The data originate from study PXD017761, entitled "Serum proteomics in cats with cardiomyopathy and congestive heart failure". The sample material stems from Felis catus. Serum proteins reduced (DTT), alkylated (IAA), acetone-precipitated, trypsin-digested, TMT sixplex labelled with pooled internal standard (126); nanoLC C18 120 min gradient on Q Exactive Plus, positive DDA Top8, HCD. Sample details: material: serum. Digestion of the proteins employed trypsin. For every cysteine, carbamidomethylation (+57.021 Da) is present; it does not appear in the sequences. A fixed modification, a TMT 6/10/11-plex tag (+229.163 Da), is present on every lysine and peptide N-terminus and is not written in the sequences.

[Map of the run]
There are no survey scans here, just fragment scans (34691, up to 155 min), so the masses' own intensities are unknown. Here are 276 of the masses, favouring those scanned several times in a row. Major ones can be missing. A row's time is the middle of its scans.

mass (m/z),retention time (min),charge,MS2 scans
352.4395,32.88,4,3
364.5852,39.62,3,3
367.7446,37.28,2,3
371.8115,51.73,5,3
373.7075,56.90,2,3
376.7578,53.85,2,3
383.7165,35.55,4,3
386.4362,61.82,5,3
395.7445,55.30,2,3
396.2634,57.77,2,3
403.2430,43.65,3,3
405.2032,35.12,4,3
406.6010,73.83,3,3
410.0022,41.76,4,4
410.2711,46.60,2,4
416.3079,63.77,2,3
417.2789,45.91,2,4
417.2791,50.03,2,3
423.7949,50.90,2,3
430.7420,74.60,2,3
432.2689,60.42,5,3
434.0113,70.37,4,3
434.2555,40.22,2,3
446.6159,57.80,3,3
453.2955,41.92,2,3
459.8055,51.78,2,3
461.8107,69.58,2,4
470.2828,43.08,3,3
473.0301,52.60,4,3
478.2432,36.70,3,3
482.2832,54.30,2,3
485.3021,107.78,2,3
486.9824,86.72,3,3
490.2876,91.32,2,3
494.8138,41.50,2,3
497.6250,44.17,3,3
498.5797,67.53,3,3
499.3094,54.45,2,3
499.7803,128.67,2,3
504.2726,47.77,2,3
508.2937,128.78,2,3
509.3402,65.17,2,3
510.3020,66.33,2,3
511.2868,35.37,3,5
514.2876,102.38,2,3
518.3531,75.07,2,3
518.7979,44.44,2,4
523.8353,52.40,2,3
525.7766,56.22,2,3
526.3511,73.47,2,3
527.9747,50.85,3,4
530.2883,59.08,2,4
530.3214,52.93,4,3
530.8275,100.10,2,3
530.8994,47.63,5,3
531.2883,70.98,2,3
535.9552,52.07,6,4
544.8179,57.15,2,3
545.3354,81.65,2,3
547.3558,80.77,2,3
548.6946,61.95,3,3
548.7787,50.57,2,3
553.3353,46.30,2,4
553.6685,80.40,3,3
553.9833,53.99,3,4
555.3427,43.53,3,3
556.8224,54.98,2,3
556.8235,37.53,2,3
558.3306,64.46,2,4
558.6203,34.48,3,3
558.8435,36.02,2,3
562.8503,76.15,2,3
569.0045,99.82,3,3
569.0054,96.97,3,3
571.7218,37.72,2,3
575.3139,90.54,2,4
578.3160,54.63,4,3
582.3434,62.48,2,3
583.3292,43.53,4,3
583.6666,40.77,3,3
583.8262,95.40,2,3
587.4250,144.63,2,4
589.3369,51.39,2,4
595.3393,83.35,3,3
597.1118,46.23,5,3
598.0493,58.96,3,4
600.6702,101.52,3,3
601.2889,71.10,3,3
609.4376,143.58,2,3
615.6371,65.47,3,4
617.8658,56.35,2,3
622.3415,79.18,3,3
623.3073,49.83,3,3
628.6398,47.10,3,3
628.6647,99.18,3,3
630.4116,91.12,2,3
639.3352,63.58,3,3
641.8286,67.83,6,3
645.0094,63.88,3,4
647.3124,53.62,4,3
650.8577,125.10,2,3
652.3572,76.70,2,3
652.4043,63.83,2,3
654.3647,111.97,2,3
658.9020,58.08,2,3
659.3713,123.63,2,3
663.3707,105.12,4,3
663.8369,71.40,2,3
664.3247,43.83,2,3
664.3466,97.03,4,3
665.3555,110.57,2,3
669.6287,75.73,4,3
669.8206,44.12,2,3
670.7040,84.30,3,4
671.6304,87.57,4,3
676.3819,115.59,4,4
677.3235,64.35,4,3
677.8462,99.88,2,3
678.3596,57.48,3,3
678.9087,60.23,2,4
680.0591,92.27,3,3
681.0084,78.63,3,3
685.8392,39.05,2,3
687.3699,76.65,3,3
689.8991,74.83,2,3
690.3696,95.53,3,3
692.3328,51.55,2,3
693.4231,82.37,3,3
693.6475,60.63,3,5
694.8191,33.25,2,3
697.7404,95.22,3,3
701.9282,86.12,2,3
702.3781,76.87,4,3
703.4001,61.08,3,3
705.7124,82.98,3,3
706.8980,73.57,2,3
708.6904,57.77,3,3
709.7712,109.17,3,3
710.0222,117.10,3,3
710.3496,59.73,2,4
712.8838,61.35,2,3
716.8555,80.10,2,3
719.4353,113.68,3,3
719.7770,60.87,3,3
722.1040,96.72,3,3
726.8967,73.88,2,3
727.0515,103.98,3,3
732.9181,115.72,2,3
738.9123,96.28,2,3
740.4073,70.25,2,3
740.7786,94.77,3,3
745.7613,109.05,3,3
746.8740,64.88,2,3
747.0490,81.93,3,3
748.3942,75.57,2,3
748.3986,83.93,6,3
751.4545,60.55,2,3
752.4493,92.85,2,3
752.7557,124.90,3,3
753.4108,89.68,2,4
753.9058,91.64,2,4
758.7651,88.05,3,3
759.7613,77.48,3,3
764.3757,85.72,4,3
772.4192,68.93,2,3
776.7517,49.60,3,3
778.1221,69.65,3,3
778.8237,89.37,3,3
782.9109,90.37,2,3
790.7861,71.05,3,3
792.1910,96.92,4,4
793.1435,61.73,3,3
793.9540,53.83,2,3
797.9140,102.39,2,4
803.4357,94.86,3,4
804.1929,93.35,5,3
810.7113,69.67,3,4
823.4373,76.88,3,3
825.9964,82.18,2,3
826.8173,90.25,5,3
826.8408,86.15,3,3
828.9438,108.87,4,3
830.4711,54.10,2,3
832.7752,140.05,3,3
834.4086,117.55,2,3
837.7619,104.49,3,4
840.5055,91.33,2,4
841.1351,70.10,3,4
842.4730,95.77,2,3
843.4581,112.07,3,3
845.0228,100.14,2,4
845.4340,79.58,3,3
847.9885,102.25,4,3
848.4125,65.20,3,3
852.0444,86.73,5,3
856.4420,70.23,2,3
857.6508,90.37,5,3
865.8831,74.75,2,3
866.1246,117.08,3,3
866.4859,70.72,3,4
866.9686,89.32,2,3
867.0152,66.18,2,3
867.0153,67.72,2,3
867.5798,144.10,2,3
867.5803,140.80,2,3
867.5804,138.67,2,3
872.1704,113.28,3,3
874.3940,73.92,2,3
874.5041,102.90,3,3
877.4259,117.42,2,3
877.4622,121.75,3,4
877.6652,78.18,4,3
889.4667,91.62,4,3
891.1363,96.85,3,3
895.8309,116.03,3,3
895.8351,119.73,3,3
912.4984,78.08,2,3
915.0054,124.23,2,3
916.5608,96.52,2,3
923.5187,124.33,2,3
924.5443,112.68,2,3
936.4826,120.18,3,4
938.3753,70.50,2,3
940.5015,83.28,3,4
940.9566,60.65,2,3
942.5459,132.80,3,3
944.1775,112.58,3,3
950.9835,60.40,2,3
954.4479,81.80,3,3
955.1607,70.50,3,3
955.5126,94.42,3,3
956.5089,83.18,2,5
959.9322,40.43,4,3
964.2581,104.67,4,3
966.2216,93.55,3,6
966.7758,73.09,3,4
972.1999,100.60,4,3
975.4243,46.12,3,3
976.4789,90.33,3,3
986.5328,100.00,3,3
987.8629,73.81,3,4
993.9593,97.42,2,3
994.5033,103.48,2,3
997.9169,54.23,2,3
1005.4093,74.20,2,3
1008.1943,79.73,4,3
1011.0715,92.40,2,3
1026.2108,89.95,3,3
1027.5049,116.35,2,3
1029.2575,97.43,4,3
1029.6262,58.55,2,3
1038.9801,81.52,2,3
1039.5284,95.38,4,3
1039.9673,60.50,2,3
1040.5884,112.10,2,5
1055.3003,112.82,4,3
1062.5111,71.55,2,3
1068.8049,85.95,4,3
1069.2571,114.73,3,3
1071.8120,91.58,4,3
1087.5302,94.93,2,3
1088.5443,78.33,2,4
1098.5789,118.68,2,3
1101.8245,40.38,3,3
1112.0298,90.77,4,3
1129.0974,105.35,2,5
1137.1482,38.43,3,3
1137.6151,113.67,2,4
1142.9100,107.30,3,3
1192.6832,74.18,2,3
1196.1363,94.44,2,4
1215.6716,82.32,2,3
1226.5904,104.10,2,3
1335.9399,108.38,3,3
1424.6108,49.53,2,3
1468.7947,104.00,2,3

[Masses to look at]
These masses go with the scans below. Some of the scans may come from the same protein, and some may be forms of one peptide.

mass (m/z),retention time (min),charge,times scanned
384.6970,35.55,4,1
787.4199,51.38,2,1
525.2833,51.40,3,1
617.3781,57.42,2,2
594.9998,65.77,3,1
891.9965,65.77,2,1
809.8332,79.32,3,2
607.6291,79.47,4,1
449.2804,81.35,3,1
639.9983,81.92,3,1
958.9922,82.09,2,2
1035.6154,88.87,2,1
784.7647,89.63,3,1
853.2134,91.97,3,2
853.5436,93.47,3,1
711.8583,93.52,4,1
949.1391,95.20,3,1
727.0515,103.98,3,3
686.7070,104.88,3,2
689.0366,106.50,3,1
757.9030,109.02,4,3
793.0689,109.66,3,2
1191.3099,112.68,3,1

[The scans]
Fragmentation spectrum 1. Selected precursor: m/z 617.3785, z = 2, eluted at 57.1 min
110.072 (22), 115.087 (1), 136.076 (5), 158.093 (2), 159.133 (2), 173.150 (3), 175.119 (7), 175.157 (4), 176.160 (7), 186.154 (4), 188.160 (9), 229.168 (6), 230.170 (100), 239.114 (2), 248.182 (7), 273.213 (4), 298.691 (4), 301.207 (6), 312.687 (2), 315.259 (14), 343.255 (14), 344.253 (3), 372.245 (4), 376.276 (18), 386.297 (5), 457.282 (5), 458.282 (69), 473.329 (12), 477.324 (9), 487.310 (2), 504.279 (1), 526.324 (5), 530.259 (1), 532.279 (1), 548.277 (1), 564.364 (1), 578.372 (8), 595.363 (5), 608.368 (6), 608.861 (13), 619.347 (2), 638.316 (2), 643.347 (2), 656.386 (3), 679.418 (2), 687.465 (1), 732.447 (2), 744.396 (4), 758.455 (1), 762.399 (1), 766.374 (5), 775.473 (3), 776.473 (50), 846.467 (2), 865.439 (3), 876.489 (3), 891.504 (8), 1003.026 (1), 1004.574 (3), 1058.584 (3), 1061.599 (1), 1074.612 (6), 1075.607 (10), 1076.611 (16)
Peptide candidates: {"IDPTTTK": "99%"}
Fragment matches: intact tag = 230.17; a1 = 315.26; b1 = 343.26; y1 = 376.28; b2 = 458.28; y2 = 477.32; y3 = 578.37; parent-H2O^2 = 608.37; parent-NH3^2 = 608.86; b4 = 656.39; y4 = 679.42; y5-H2O = 758.46; y5 = 776.47; y6 = 891.50

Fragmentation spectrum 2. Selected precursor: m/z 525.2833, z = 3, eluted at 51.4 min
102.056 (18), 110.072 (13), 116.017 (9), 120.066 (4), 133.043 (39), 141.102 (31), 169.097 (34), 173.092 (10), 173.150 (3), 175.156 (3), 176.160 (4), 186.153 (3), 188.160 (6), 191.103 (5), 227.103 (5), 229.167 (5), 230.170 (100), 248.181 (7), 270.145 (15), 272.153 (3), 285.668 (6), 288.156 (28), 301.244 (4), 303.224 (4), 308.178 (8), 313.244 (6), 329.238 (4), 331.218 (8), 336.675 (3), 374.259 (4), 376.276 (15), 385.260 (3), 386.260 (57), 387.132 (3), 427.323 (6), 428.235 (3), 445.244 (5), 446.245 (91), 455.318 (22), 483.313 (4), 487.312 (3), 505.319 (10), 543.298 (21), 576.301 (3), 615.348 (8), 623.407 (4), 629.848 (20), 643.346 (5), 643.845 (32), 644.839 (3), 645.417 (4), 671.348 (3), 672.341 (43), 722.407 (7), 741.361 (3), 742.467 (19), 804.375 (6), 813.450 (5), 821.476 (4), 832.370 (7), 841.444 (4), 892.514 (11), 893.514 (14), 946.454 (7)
Peptide candidates: {"TDPECPKPAT": "99%"}
Fragment matches: y1-H2O = 102.06; y1 = 120.07; immonium C(cam) = 133.04; y2-H2O = 173.09; y2 = 191.10; intact tag = 230.17; y3-H2O = 270.15; y3 = 288.16; a1 = 303.22; b1 = 331.22; internal PEC = 387.13; b2-H2O = 428.24; b2 = 446.25; b3 = 543.30; internal CPK = 615.35; internal PKPA = 623.41; b7^2 = 643.85; y4 = 645.42; b4 = 672.34; y5 = 742.47; a5 = 804.38; b5 = 832.37; internal PECPK = 841.44

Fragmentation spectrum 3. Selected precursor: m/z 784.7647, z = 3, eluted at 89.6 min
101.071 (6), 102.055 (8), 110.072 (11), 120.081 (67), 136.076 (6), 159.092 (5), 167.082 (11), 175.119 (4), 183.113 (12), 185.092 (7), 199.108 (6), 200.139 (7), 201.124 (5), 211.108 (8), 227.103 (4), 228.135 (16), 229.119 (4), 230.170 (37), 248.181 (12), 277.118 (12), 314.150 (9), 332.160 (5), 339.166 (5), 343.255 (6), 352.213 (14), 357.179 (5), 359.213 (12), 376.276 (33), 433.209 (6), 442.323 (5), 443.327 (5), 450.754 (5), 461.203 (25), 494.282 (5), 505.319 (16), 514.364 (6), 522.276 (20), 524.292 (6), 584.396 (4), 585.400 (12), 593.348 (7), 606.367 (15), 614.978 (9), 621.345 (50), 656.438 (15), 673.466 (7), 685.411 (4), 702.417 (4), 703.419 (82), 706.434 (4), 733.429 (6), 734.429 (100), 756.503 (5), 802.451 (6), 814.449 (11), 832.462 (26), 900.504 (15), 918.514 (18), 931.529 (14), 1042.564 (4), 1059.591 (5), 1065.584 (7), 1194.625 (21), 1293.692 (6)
Peptide candidates: {"EYVLPSFEVQVEPTEK": "99%"}
Fragment matches: immonium Q = 101.07; immonium E = 102.06; immonium F = 120.08; immonium Y = 136.08; internal PS-H2O = 167.08; internal PS = 185.09; internal PT = 199.11; internal VQ-CO = 200.14; internal EV-CO = 201.12; internal EV-H2O = 211.11; internal EP = 227.10; internal VQ = 228.14; internal EV = 229.12; intact tag = 230.17; internal FE = 277.12; internal PSF-H2O = 314.15; internal PSF = 332.16; internal EVQ-H2O = 339.17; y4^2 = 352.21; internal EVQ = 357.18; b1 = 359.21; y1 = 376.28; internal PSFE = 461.20; a2 = 494.28; y2 = 505.32; b2 = 522.28; a3 = 593.35; y3 = 606.37; b3 = 621.35; y4-H2O = 685.41; y4 = 703.42; a4 = 706.43; b4 = 734.43; y5-H2O = 814.45; y5 = 832.46; b6-H2O = 900.50; b6 = 918.51; y6 = 931.53; y7-NH3 = 1042.56; y7 = 1059.59; b7 = 1065.58; b8 = 1194.63; b9 = 1293.69

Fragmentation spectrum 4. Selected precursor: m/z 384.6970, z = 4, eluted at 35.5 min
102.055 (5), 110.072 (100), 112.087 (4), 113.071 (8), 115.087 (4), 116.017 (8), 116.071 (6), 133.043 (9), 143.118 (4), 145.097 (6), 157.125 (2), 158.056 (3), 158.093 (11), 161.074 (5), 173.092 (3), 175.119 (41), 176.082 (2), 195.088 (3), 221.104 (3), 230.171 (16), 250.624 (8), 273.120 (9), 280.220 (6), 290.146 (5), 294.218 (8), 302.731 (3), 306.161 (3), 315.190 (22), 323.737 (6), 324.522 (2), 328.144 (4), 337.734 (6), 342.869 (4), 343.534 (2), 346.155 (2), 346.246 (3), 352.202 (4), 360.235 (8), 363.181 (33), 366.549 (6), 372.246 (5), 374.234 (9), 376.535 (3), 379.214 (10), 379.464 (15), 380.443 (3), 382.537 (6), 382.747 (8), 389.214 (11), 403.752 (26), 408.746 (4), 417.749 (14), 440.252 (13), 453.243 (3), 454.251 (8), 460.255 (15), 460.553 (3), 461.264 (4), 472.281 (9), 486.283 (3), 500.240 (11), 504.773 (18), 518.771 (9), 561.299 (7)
Peptide candidates: {"KCCEHGMR": "99%"}
Fragment matches: immonium E = 102.06; immonium H = 110.07; immonium R-NH3 = 112.09; immonium C(cam) = 133.04; y1-NH3 = 158.09; y1 = 175.12; internal HG = 195.09; intact tag = 230.17; y4^2 = 250.62; b1^2 = 294.22; y2 = 306.16; y3-NH3 = 346.16; y3 = 363.18; b2^2 = 374.23; parent-NH3^4 = 380.44; b3^2 = 454.25; y4 = 500.24; b4^2 = 518.77

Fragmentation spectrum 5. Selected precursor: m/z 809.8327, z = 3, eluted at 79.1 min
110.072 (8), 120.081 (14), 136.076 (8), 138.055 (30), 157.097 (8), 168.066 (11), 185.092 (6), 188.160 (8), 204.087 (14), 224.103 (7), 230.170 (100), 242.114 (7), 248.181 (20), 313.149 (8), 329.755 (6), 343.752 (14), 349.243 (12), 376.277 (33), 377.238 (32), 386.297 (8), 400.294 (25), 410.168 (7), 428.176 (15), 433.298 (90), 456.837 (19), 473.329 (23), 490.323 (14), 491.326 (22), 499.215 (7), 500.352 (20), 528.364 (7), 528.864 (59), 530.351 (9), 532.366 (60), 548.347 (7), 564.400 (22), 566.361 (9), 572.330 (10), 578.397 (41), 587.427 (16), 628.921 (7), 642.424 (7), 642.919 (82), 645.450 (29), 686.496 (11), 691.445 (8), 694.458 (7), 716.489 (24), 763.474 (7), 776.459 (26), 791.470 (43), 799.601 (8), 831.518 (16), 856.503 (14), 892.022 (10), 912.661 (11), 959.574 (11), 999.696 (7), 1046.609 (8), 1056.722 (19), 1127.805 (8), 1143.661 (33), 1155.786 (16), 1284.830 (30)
Peptide candidates: {"KVLLSGVEPSGADALVGK": "99%"}
Fragment matches: internal GV = 157.10; internal PS = 185.09; internal PSG-H2O = 224.10; intact tag = 230.17; internal PSG = 242.11; internal PSGA = 313.15; b2^2 = 343.75; y1 = 376.28; b3^2 = 400.29; internal PSGAD = 428.18; y2 = 433.30; b4^2 = 456.84; internal PSGADA = 499.22; b5^2 = 500.35; b6^2 = 528.86; y3 = 532.37; y10^2 = 572.33; b7^2 = 578.40; b1 = 587.43; b8^2 = 642.92; y4 = 645.45; b2 = 686.50; b9^2 = 691.45; y5 = 716.49; b11^2 = 763.47; y6 = 831.52; b13^2 = 856.50; b14^2 = 892.02; b4 = 912.66; y8 = 959.57; b5 = 999.70; y9 = 1046.61; b6 = 1056.72; y10 = 1143.66; b7 = 1155.79; b8 = 1284.83

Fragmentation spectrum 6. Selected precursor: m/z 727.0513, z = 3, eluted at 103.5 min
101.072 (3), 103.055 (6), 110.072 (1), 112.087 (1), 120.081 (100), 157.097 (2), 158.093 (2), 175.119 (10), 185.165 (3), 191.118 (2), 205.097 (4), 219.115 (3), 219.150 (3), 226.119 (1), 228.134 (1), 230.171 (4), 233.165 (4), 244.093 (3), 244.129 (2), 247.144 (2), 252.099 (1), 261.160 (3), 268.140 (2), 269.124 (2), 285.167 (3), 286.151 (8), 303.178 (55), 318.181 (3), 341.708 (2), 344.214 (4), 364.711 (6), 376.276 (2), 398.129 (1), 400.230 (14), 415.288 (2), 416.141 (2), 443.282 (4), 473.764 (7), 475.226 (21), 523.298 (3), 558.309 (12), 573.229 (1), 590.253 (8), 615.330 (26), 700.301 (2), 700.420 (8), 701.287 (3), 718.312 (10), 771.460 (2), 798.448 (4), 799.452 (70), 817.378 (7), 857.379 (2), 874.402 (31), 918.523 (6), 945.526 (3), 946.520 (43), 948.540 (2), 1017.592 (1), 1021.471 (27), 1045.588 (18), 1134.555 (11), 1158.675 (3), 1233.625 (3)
Peptide candidates: {"NVDGIAFVIFGVQDGDQR": "99%"}
Fragment matches: immonium Q = 101.07; immonium R-NH3 = 112.09; immonium F = 120.08; internal GV = 157.10; y1-NH3 = 158.09; y1 = 175.12; internal AF-CO = 191.12; internal FG = 205.10; internal AF = 219.12; internal FV-CO = 219.15; internal VQ = 228.13; intact tag = 230.17; internal IF-CO = 233.17; internal QD = 244.09; internal FV = 247.14; internal IF = 261.16; y2-H2O = 285.17; y2-NH3 = 286.15; y2 = 303.18; internal AFV = 318.18; b1 = 344.21; a2 = 415.29; internal QDGD = 416.14; b2 = 443.28; y4 = 475.23; b3 = 558.31; y5-NH3 = 573.23; y5 = 590.25; b4 = 615.33; y6-H2O = 700.30; y6-NH3 = 701.29; y6 = 718.31; a6 = 771.46; b6 = 799.45; y7 = 817.38; y8-NH3 = 857.38; y8 = 874.40; a7 = 918.52; b7 = 946.52; a8 = 1017.59; y9 = 1021.47; b8 = 1045.59; y10 = 1134.56; b9 = 1158.68; y11 = 1233.63

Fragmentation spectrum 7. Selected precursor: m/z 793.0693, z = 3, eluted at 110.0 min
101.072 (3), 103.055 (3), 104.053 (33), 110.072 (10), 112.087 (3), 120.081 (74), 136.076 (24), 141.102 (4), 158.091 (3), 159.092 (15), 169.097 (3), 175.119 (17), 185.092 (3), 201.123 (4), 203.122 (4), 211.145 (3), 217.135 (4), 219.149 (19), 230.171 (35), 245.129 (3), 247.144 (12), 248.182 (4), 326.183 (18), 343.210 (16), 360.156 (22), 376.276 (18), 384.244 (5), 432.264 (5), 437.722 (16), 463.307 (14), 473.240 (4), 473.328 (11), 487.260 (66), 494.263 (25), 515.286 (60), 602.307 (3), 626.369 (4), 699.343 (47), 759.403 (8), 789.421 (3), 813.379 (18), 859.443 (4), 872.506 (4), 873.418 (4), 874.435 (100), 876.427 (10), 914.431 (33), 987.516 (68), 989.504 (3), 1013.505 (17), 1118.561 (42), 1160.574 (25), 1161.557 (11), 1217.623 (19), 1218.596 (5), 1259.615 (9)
Peptide candidates: {"PGMPFDLMVFVTNPDGSPAR": "99%"}
Fragment matches: immonium M = 104.05; immonium R-NH3 = 112.09; immonium F = 120.08; internal PA-CO = 141.10; y1-NH3 = 158.09; internal PA = 169.10; y1 = 175.12; internal SP = 185.09; internal VT = 201.12; internal PF-CO = 217.14; internal VF-CO = 219.15; intact tag = 230.17; internal PF = 245.13; internal VF = 247.14; y3-NH3 = 326.18; y3 = 343.21; internal PFD = 360.16; b2 = 384.24; internal PFDL = 473.24; y5 = 487.26; b3 = 515.29; y7 = 699.34; b5 = 759.40; y8 = 813.38; b6 = 874.44; y9 = 914.43; b7 = 987.52; y10 = 1013.51; b8 = 1118.56; y11 = 1160.57; b9 = 1217.62

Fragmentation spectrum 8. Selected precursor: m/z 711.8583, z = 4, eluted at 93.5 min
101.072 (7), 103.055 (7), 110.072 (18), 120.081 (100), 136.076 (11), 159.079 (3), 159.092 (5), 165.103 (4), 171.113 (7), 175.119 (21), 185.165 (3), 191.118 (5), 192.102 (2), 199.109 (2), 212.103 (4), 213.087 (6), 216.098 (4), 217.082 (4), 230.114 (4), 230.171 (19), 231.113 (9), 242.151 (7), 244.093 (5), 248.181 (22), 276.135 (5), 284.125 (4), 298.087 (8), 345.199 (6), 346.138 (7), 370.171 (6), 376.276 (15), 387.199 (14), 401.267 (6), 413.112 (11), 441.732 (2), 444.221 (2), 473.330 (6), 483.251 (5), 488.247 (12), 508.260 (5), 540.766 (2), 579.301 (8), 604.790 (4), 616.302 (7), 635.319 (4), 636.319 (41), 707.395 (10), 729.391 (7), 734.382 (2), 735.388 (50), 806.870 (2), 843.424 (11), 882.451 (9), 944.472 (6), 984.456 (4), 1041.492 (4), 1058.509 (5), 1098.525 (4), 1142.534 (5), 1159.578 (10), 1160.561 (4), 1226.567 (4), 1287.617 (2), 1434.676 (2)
Peptide candidates: {"DYAGVFTDAGLAFQTNTNLQTPDR": "99%"}
Fragment matches: immonium Q = 101.07; immonium F = 120.08; immonium Y = 136.08; internal GL = 171.11; y1 = 175.12; internal TP = 199.11; internal QT-H2O = 212.10; internal PD = 213.09; internal TN = 216.10; internal TD = 217.08; internal QT = 230.11; intact tag = 230.17; internal LQ = 242.15; internal DAG = 244.09; internal FQ = 276.14; b1 = 345.20; y3-NH3 = 370.17; y3 = 387.20; y4 = 488.25; b2 = 508.26; b3 = 579.30; y5 = 616.30; y11-H2O^2 = 635.32; b4 = 636.32; a5 = 707.40; y6 = 729.39; b5 = 735.39; y7 = 843.42; b6 = 882.45; y8 = 944.47; y9-NH3 = 1041.49; y9 = 1058.51; b8 = 1098.53; y10-NH3 = 1142.53; y10 = 1159.58; y22-NH3^2 = 1160.56; b10 = 1226.57; y11 = 1287.62; y12 = 1434.68

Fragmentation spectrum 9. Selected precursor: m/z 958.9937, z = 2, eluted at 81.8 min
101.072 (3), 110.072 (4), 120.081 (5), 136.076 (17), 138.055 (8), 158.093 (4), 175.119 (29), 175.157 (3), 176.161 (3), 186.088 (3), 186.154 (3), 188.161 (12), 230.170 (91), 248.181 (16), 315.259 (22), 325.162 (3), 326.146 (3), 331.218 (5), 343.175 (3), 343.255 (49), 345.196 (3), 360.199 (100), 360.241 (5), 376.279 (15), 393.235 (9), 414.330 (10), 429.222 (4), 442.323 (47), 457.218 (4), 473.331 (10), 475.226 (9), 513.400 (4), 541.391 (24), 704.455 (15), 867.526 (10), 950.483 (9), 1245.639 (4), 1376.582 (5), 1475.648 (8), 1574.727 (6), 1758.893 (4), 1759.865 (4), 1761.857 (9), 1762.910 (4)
Peptide candidates: {"LVVYYTCLNSN[Deamidated]GQR": "99%"}
Fragment matches: immonium Q = 101.07; immonium Y = 136.08; y1-NH3 = 158.09; y1 = 175.12; internal GQ = 186.09; intact tag = 230.17; a1 = 315.26; y3-NH3 = 343.18; b1 = 343.26; y3 = 360.20; a2 = 414.33; b2 = 442.32; y4-H2O = 457.22; y4 = 475.23; a3 = 513.40; b3 = 541.39; b4 = 704.46; b5 = 867.53; parent-NH3^2 = 950.48; y11 = 1376.58; y12 = 1475.65; y13 = 1574.73

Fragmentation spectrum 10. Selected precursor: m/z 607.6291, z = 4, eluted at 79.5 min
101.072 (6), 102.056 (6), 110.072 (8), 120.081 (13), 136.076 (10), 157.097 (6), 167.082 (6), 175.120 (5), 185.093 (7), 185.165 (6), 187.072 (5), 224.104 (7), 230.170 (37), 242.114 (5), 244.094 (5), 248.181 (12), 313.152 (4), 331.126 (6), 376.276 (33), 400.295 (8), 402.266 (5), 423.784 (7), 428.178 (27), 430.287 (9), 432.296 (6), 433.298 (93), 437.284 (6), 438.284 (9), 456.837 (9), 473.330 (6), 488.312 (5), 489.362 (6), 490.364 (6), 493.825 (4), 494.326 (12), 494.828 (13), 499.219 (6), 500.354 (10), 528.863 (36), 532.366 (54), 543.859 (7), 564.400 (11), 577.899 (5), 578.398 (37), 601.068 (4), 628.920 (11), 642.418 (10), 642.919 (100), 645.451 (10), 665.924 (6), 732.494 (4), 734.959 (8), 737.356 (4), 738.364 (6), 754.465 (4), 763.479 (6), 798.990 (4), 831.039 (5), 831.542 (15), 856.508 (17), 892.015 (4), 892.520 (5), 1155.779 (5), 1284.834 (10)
The same neutral mass as scan 5, at another charge and at about the same time. Recurring here: that scan's b8^2, b11^2, b13^2, b14^2, y1, y2, y3 and y4.
Peptide candidates: {"KVLLSGVEPSGADALVGK": "99%"}
Fragment matches: immonium E = 102.06; internal GV = 157.10; internal PS-H2O = 167.08; internal PS = 185.09; internal AD = 187.07; internal PSG-H2O = 224.10; intact tag = 230.17; internal PSG = 242.11; internal GAD = 244.09; internal PSGA = 313.15; internal SGAD = 331.13; y1 = 376.28; b3^2 = 400.30; internal PSGAD = 428.18; y2 = 433.30; b4^2 = 456.84; internal PSGADA = 499.22; b5^2 = 500.35; b6^2 = 528.86; y3 = 532.37; b7^2 = 578.40; b8^2 = 642.92; y4 = 645.45; b10^2 = 734.96; b11-H2O^2 = 754.47; b11^2 = 763.48; b12^2 = 798.99; b13^2 = 856.51; b14^2 = 892.02; b14^2 isotope = 892.52; b7 = 1155.78; b8 = 1284.83

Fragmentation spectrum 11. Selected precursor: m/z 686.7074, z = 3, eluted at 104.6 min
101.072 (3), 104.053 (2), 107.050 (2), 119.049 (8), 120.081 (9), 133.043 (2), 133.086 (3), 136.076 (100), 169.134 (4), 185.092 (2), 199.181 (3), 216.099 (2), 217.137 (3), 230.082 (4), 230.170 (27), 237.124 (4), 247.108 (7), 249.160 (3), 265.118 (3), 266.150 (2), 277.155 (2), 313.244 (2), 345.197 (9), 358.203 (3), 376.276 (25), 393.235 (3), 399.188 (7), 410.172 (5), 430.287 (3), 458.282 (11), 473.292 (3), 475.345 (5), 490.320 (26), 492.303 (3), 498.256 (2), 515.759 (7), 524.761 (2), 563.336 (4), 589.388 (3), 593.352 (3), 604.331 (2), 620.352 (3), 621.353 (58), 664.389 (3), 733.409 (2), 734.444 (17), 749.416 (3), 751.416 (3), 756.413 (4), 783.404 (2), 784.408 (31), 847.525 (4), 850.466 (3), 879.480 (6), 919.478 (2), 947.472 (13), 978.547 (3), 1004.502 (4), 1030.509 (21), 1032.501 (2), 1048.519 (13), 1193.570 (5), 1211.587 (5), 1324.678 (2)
Peptide candidates: {"DIYYYTYLIMNK": "99%"}
Fragment matches: immonium M = 104.05; immonium Y = 136.08; intact tag = 230.17; internal YT-CO = 237.12; internal YT-H2O = 247.11; internal IY-CO = 249.16; internal YT = 265.12; internal IY = 277.16; b1 = 345.20; y1 = 376.28; a2 = 430.29; b2 = 458.28; y2-NH3 = 473.29; y2 = 490.32; a3 = 593.35; y3-NH3 = 604.33; y4 = 734.44; a4 = 756.41; b4 = 784.41; y5 = 847.53; a5 = 919.48; b5 = 947.47; b6-H2O = 1030.51; b6 = 1048.52; b7-H2O = 1193.57; b7 = 1211.59; b8 = 1324.68

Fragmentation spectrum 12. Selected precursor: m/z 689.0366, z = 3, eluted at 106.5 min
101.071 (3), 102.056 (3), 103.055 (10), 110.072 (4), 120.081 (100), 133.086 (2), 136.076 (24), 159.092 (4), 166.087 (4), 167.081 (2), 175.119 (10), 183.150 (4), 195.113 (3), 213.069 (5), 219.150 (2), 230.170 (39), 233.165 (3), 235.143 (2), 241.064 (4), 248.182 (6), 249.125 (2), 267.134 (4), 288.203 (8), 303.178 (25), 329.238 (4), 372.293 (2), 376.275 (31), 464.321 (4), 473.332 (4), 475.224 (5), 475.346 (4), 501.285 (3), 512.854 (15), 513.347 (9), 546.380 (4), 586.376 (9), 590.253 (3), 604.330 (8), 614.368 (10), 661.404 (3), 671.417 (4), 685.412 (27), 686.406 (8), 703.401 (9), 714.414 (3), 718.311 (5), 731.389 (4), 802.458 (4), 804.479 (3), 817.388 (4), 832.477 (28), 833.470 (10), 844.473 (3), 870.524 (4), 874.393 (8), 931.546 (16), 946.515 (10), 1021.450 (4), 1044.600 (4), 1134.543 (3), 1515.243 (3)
Compared with scan 6, this peptide measures about 114.04 Da lighter. Recurring here: scan 6's y2, y4, y5, y6, y7, y8, y9 and y10. Shifted by that mass: that scan's b2 to 329.24 (b1 here), b4 to 501.29 (b3 here), b6 to 685.41 (b5 here), b7 to 832.48 (b6 here), b8 to 931.55 (b7 here).
Peptide candidates: {"VDGIAFVIFGVQDGDQR": "99%"}
Fragment matches: immonium Q = 101.07; immonium F = 120.08; y1 = 175.12; intact tag = 230.17; y2 = 303.18; b1 = 329.24; y4 = 475.22; b3 = 501.29; a4 = 586.38; y5 = 590.25; b4 = 614.37; b5 = 685.41; y6 = 718.31; a6 = 804.48; y7 = 817.39; b6 = 832.48; y8 = 874.39; b7 = 931.55; y9 = 1021.45; y10 = 1134.54

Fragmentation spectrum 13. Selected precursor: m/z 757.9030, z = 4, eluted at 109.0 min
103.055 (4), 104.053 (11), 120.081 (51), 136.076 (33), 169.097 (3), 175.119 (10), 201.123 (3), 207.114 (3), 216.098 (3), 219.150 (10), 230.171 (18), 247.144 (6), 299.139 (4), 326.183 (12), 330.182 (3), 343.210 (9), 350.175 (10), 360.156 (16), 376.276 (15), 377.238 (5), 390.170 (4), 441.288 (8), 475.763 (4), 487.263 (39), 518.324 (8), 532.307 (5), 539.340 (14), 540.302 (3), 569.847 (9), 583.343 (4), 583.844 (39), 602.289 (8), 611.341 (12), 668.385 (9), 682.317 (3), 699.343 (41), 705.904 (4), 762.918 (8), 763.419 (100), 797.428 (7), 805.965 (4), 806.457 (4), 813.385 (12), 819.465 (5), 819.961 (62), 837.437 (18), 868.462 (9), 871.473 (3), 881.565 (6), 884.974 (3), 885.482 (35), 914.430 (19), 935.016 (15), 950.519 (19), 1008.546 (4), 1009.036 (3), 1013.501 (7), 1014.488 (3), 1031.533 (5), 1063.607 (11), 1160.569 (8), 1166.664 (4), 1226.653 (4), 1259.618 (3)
Against scan 7, this peptide measures about 651.40 Da heavier. Shared peaks include that scan's y1, y3, y5, y7, y8, y9, y10 and y11.
Peptide candidates: {"FFKPGMPFDLMVFVTNPDGSPAR": "99%"}
Fragment matches: immonium M = 104.05; immonium F = 120.08; internal PA = 169.10; y1 = 175.12; internal VT = 201.12; y4-NH3^2 = 207.11; internal TN = 216.10; internal VF-CO = 219.15; intact tag = 230.17; internal VF = 247.14; y3-NH3 = 326.18; y3 = 343.21; y7^2 = 350.18; internal PFD = 360.16; b1 = 377.24; b3^2 = 441.29; y5 = 487.26; b5^2 = 518.32; b6^2 = 583.84; y6 = 602.29; y7-NH3 = 682.32; y7 = 699.34; b8^2 = 705.90; b9^2 = 763.42; y8 = 813.39; b10^2 = 819.96; b3 = 881.57; b11^2 = 885.48; y9 = 914.43; b12^2 = 935.02; b13^2 = 1008.55; y10 = 1013.50; y11 = 1160.57

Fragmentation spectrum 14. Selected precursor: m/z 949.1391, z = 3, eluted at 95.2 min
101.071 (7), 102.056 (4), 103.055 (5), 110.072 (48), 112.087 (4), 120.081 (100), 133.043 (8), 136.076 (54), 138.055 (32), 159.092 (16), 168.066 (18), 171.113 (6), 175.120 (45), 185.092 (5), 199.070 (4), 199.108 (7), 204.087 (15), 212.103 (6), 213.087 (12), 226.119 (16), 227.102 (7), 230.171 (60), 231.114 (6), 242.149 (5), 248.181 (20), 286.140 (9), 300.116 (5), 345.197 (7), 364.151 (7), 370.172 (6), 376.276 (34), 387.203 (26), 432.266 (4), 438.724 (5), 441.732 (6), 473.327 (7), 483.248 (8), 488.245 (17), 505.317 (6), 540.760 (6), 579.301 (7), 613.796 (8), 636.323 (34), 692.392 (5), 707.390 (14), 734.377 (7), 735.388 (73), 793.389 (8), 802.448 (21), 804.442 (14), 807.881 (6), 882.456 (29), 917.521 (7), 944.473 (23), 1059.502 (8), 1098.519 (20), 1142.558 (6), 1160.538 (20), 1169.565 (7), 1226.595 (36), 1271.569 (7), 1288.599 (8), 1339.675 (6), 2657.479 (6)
Against scan 8, this peptide measures about 0.99 Da heavier. Recurring here: that scan's b4, b5, b6, b8, y1, y3, y4 and y8. Moved by the same mass: scan 8's y9 to 1059.50, y11 to 1288.60.
Peptide candidates: {"DYAGVFTDAGLAFQTN[Deamidated]TNLQTPDR": "95%"}
Fragment matches: immonium Q = 101.07; immonium R-NH3 = 112.09; immonium F = 120.08; immonium Y = 136.08; internal GL = 171.11; y1 = 175.12; internal PD-CO = 185.09; internal TP = 199.11; internal PD = 213.09; intact tag = 230.17; internal LQ = 242.15; b1 = 345.20; internal FTD = 364.15; y3-NH3 = 370.17; y3 = 387.20; y4 = 488.25; b3 = 579.30; b4 = 636.32; a5 = 707.39; b5 = 735.39; b6 = 882.46; y8 = 944.47; y9 = 1059.50; b8 = 1098.52; y10-H2O = 1142.56; y10 = 1160.54; b9 = 1169.57; b10 = 1226.60; y11-NH3 = 1271.57; y11 = 1288.60; b11 = 1339.68

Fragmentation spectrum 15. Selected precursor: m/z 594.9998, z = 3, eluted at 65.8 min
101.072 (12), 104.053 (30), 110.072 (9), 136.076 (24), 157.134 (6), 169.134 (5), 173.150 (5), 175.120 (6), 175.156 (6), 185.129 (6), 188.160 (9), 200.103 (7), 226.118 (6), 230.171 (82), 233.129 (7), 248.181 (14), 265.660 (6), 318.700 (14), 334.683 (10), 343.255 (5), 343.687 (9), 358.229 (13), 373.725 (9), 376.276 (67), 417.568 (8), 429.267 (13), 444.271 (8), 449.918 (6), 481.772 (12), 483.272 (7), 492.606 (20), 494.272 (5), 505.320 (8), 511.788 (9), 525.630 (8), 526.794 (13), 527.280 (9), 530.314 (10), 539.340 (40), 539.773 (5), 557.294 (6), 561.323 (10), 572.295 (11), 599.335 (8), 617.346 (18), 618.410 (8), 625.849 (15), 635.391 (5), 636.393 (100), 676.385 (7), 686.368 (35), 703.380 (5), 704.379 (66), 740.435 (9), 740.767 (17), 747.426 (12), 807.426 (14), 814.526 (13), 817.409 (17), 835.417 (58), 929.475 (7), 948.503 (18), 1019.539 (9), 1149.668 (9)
Peptide candidates: {"QATSSMLAQPYK": "99%"}
Fragment matches: immonium Q = 101.07; immonium M = 104.05; immonium Y = 136.08; internal LA-CO = 157.13; internal LA = 185.13; internal AQ = 200.10; internal QP = 226.12; intact tag = 230.17; y3^2 = 318.70; b1 = 358.23; y1 = 376.28; b2 = 429.27; b3 = 530.31; y2 = 539.34; b4-H2O = 599.34; b4 = 617.35; y3 = 636.39; a5 = 676.39; b5-H2O = 686.37; b5 = 704.38; y4-NH3 = 747.43; a6 = 807.43; b6-H2O = 817.41; b6 = 835.42; b7 = 948.50; b8 = 1019.54

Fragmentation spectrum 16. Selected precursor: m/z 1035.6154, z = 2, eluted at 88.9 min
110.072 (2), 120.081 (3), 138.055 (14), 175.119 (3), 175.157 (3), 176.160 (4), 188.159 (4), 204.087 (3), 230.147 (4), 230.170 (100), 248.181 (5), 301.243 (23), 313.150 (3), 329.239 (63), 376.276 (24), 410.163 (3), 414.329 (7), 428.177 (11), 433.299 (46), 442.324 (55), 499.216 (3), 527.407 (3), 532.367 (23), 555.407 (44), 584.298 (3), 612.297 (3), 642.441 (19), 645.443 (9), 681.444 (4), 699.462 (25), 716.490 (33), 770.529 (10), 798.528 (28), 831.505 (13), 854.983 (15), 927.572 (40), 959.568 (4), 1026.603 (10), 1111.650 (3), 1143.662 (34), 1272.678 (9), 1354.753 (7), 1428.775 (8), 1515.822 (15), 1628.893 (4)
Relative to scan 5, this peptide measures about 357.26 Da lighter. Recurring here: scan 5's y1, y2, y3, y4, y5, y6, y8 and y10. Shifted by that mass: that scan's b2 to 329.24 (b1 here), b4 to 555.41 (b3 here), b5 to 642.44 (b4 here), b6 to 699.46 (b5 here), b7 to 798.53 (b6 here).
Peptide candidates: {"VLLSGVEPSGADALVGK": "99%"}
Fragment matches: intact tag = 230.17; a1 = 301.24; internal PSGA = 313.15; b1 = 329.24; y1 = 376.28; a2 = 414.33; internal PSGAD = 428.18; y2 = 433.30; b2 = 442.32; internal PSGADA = 499.22; a3 = 527.41; y3 = 532.37; b3 = 555.41; b4 = 642.44; y4 = 645.44; b5-H2O = 681.44; b5 = 699.46; y5 = 716.49; b6 = 798.53; y6 = 831.51; b7 = 927.57; y8 = 959.57; parent-H2O^2 = 1026.60; b9 = 1111.65; y10 = 1143.66; b12 = 1354.75; y13 = 1428.78; y14 = 1515.82; y15 = 1628.89

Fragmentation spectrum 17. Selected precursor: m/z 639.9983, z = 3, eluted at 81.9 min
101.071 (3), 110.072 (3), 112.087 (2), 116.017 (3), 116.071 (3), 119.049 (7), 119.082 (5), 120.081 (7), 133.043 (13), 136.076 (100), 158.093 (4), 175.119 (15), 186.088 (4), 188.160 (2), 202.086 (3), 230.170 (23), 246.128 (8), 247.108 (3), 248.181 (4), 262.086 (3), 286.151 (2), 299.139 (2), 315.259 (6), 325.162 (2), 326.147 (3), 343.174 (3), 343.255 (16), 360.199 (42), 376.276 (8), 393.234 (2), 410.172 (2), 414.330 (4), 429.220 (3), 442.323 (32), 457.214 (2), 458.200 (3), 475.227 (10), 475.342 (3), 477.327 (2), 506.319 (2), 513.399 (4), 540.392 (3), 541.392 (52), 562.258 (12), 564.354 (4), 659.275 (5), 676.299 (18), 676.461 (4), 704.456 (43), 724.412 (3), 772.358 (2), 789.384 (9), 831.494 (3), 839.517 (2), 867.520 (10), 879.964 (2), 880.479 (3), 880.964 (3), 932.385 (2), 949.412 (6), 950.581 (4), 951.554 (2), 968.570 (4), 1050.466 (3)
Peptide candidates: {"LVVYYTCLNSN[Deamidated]GQR selected as M+1": "90%"}
Fragment matches: immonium Q = 101.07; immonium R-NH3 = 112.09; immonium C(cam) = 133.04; immonium Y = 136.08; y1-NH3 = 158.09; y1 = 175.12; internal GQ = 186.09; intact tag = 230.17; internal TC = 262.09; y2-NH3 = 286.15; a1 = 315.26; y3-NH3 = 343.17; b1 = 343.26; y3 = 360.20; a2 = 414.33; b2 = 442.32; y4-H2O = 457.21; y4-NH3 = 458.20; y4 = 475.23; a3 = 513.40; b3 = 541.39; y5 = 562.26; y6-NH3 = 659.28; y6 = 676.30; a4 = 676.46; b4 = 704.46; y7-NH3 = 772.36; y7 = 789.38; b5 = 867.52; y8-NH3 = 932.39; y8 = 949.41; b6 = 968.57; y9 = 1050.47

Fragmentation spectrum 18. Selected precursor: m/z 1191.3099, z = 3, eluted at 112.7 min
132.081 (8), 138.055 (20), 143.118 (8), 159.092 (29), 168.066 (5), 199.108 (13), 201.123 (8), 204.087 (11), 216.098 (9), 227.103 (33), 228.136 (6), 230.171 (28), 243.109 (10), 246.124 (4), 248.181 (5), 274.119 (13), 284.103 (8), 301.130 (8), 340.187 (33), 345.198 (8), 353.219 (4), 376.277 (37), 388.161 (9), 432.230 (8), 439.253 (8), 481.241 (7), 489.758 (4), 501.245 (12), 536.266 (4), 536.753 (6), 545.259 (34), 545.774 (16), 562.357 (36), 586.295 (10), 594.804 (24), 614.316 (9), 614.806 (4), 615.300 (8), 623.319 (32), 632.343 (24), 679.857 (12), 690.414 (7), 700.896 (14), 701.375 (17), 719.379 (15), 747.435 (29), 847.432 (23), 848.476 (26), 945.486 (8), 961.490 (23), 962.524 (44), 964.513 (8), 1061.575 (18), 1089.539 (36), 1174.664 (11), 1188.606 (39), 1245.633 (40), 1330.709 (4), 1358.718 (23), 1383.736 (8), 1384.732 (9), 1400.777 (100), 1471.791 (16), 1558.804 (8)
Peptide candidates: {"DSLSSQNQVGILSLSWNIPELVNTGQWK": "99%"}
Fragment matches: immonium W = 159.09; internal PE-CO = 199.11; internal SL = 201.12; internal SQ = 216.10; internal PE = 227.10; internal QV = 228.14; intact tag = 230.17; internal QN = 243.11; internal SW-CO = 246.12; internal SW = 274.12; internal WN = 301.13; internal IPE = 340.19; b1 = 345.20; y1 = 376.28; internal SWN = 388.16; b2 = 432.23; internal PELV = 439.25; internal LSWN = 501.25; y2 = 562.36; b4 = 632.34; y3 = 690.41; y10^2 = 700.90; b5-H2O = 701.38; b5 = 719.38; y4 = 747.44; b6 = 847.43; y5 = 848.48; y6-NH3 = 945.49; b7 = 961.49; y6 = 962.52; y7 = 1061.58; b8 = 1089.54; y8 = 1174.66; b9 = 1188.61; b10 = 1245.63; b11 = 1358.72; y10-NH3 = 1383.74; y10-NH3 isotope = 1384.73; y10 = 1400.78; b12 = 1471.79; b13 = 1558.80

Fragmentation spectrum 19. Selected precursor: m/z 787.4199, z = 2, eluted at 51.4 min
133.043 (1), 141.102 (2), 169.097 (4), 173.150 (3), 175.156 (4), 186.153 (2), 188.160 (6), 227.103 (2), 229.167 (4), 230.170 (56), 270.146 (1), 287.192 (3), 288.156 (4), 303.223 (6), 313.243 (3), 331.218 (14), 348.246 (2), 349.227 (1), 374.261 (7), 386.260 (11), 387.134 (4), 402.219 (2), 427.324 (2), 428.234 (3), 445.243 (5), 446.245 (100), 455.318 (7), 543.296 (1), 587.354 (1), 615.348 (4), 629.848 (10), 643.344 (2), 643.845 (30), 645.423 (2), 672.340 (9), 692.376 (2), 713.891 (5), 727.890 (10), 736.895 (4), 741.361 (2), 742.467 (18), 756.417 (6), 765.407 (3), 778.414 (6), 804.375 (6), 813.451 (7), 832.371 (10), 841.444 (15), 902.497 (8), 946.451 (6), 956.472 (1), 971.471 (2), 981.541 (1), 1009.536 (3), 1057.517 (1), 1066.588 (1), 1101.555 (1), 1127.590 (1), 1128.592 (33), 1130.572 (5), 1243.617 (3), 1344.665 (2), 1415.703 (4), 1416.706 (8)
Same neutral mass as scan 2, at another charge and at about the same time. Recurring here: scan 2's b1, b2, b3, b4, b5, b7^2, y3 and y5.
Peptide candidates: {"TDPECPKPAT": "99%"}
Fragment matches: immonium C(cam) = 133.04; internal PA-CO = 141.10; internal PA = 169.10; internal PE = 227.10; intact tag = 230.17; y3-H2O = 270.15; y3 = 288.16; a1 = 303.22; b1 = 331.22; internal PEC = 387.13; internal PK-CO = 427.32; b2-H2O = 428.23; b2 = 446.25; internal PK = 455.32; b3 = 543.30; internal CPK = 615.35; b7^2 = 643.85; b4 = 672.34; b8^2 = 692.38; b9^2 = 727.89; y5 = 742.47; parent-H2O^2 = 778.41; a5 = 804.38; b5 = 832.37; internal PECPK = 841.44; y6 = 902.50; y8 = 1128.59; y9 = 1243.62

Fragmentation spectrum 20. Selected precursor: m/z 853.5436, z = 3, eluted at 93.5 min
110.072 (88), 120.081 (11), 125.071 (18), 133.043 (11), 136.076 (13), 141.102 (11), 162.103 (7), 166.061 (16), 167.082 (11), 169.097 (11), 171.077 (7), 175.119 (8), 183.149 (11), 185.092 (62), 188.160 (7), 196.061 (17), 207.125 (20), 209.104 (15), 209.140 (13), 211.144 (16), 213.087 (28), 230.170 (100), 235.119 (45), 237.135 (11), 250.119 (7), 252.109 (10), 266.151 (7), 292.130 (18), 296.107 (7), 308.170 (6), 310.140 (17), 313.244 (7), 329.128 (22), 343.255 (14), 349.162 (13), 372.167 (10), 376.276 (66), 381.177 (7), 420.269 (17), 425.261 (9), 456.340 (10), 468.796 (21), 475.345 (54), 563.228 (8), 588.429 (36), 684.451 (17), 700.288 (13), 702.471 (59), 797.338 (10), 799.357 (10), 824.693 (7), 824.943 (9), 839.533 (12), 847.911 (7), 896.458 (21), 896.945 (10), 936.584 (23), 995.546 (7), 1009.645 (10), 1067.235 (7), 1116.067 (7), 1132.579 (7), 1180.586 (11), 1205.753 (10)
Peptide candidates: {"LIIN[Deamidated]TPNKPVPLPITVITR": "45%"}
Fragment matches: y1 = 175.12; intact tag = 230.17; b1 = 343.26; b2 = 456.34; b4 = 684.45; y9 = 1009.65

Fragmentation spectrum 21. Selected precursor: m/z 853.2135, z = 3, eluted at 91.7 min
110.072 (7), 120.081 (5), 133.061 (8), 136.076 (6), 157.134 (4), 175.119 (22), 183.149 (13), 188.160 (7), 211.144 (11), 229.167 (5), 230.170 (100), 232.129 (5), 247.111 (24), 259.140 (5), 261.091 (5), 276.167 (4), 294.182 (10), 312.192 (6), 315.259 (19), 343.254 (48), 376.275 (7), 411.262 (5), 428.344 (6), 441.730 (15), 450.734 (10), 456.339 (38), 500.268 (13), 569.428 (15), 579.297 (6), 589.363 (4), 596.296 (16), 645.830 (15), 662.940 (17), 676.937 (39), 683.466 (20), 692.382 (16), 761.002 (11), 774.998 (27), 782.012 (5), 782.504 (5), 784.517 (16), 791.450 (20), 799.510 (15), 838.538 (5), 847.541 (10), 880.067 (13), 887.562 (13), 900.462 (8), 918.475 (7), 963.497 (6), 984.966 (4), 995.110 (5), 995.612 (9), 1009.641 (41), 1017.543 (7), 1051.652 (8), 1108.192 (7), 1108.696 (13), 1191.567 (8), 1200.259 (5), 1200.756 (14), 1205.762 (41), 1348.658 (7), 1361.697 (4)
Peptide candidates: {"LIINTPNKPVPLPITVITR": "99%"}
Fragment matches: y1 = 175.12; internal PL-CO = 183.15; internal PL = 211.14; intact tag = 230.17; y2-NH3 = 259.14; y2 = 276.17; internal PVP = 294.18; internal PIT = 312.19; a1 = 315.26; b1 = 343.25; internal PITV = 411.26; a2 = 428.34; b2 = 456.34; b3 = 569.43; y5 = 589.36; b8^2 = 676.94; b4 = 683.47; b10^2 = 775.00; y12^2 = 782.01; b5 = 784.52; y7 = 799.51; parent-NH3^3 = 847.54; b12^2 = 880.07; y14^2 = 887.56; y16^2 = 995.11; b7 = 995.61; y9 = 1009.64; y17^2 = 1051.65; y18^2 = 1108.19; y18^2 isotope = 1108.70; y11 = 1205.76

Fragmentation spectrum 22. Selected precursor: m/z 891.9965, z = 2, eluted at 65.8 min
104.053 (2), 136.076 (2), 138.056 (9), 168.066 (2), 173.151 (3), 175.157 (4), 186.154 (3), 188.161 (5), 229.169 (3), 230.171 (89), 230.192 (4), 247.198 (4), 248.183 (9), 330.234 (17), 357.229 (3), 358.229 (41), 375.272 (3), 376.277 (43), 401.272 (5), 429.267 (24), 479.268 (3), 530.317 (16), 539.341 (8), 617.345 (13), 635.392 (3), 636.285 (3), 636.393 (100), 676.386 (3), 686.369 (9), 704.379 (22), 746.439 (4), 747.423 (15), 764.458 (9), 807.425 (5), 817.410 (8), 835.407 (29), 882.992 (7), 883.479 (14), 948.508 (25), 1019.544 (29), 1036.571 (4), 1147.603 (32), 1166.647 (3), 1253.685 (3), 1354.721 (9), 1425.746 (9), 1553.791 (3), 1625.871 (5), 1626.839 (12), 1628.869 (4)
The same neutral mass as scan 15, at another charge and at about the same time. Recurring here: scan 15's b3, b4, b5, b7, b8, y1, y2 and y3.
Peptide candidates: {"QATSSMLAQPYK": "99%"}
Fragment matches: immonium M = 104.05; immonium Y = 136.08; intact tag = 230.17; a1 = 330.23; b1 = 358.23; y1 = 376.28; a2 = 401.27; b2 = 429.27; b3 = 530.32; y2 = 539.34; b4 = 617.35; y3 = 636.39; a5 = 676.39; b5-H2O = 686.37; b5 = 704.38; y4-H2O = 746.44; y4-NH3 = 747.42; y4 = 764.46; b6-H2O = 817.41; parent-H2O^2 = 882.99; parent-NH3^2 = 883.48; b7 = 948.51; b8 = 1019.54; b9 = 1147.60; y8 = 1166.65; y9 = 1253.69; y10 = 1354.72; y11 = 1425.75

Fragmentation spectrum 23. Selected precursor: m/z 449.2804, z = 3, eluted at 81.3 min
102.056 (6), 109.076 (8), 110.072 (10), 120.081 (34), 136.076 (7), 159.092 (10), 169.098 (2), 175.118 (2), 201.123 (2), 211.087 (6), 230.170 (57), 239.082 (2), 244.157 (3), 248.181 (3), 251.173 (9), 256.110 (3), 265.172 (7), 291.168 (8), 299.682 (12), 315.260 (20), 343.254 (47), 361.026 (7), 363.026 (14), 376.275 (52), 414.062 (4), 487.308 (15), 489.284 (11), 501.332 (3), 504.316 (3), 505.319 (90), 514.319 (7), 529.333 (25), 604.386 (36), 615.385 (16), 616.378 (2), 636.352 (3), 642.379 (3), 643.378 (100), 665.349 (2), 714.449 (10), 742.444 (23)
Peptide candidates: {"IWNVVEK": "99%"}
Fragment matches: immonium E = 102.06; immonium W = 159.09; intact tag = 230.17; y2-H2O^2 = 244.16; a1 = 315.26; b1 = 343.25; y1 = 376.28; y2-H2O = 487.31; y2 = 505.32; b2 = 529.33; y3 = 604.39; a3 = 615.39; b3 = 643.38; a4 = 714.45; b4 = 742.44

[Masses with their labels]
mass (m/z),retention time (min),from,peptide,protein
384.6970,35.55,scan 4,KCCEHGMR,Complement C3 (A0ABI8ASN1)
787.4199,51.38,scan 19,TDPECPKPAT,Complement C3 (A0ABI8ASN1)
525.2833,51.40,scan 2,TDPECPKPAT,Complement C3 (A0ABI8ASN1)
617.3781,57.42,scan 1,IDPTTTK,Complement C3 (A0ABI8ASN1)
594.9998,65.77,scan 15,QATSSMLAQPYK,Complement C3 (A0ABI8ASN1)
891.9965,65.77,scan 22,QATSSMLAQPYK,Complement C3 (A0ABI8ASN1)
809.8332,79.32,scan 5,KVLLSGVEPSGADALVGK,Complement C3 (A0ABI8ASN1)
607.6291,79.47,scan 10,KVLLSGVEPSGADALVGK,Complement C3 (A0ABI8ASN1)
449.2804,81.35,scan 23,IWNVVEK,Complement C3 (A0ABI8ASN1)
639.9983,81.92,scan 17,LVVYYTCLNSN[Deamidated]GQR selected as M+1,Complement C3 (A0ABI8ASN1)
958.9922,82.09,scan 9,LVVYYTCLNSN[Deamidated]GQR,Complement C3 (A0ABI8ASN1)
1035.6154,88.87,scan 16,VLLSGVEPSGADALVGK,Complement C3 (A0ABI8ASN1)
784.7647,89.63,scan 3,EYVLPSFEVQVEPTEK,Complement C3 (A0ABI8ASN1)
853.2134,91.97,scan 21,LIINTPNKPVPLPITVITR,Complement C3 (A0ABI8ASN1)
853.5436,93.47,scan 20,LIIN[Deamidated]TPNKPVPLPITVITR (only a guess),"Complement C3 (A0ABI8ASN1), if the peptide is right"
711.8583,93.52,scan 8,DYAGVFTDAGLAFQTNTNLQTPDR,Complement C3 (A0ABI8ASN1)
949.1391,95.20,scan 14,DYAGVFTDAGLAFQTN[Deamidated]TNLQTPDR,Complement C3 (A0ABI8ASN1)
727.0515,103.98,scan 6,NVDGIAFVIFGVQDGDQR,Complement C3 (A0ABI8ASN1)
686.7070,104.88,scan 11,DIYYYTYLIMNK,Complement C3 (A0ABI8ASN1)
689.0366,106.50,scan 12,VDGIAFVIFGVQDGDQR,Complement C3 (A0ABI8ASN1)
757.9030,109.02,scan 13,FFKPGMPFDLMVFVTNPDGSPAR,Complement C3 (A0ABI8ASN1)
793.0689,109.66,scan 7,PGMPFDLMVFVTNPDGSPAR,Complement C3 (A0ABI8ASN1)
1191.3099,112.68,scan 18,DSLSSQNQVGILSLSWNIPELVNTGQWK,Complement C3 (A0ABI8ASN1)

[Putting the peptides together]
- Scans 1, 2, 3, 4, 5, 6, 7, 8, 9, 10, 11, 12, 13, 14, 15, 16, 17, 18, 19, 21, 22 and 23: 17 peptides of Complement C3 (C3, A0ABI8ASN1). These scans cover residues 178-205, 226-241, 264-281, 305-322, 363-385, 408-426, 435-446, 478-484, 487-498, 532-545, 617-623, 635-668 and 693-700 of its 1741 residues. Scan 20 may belong here too.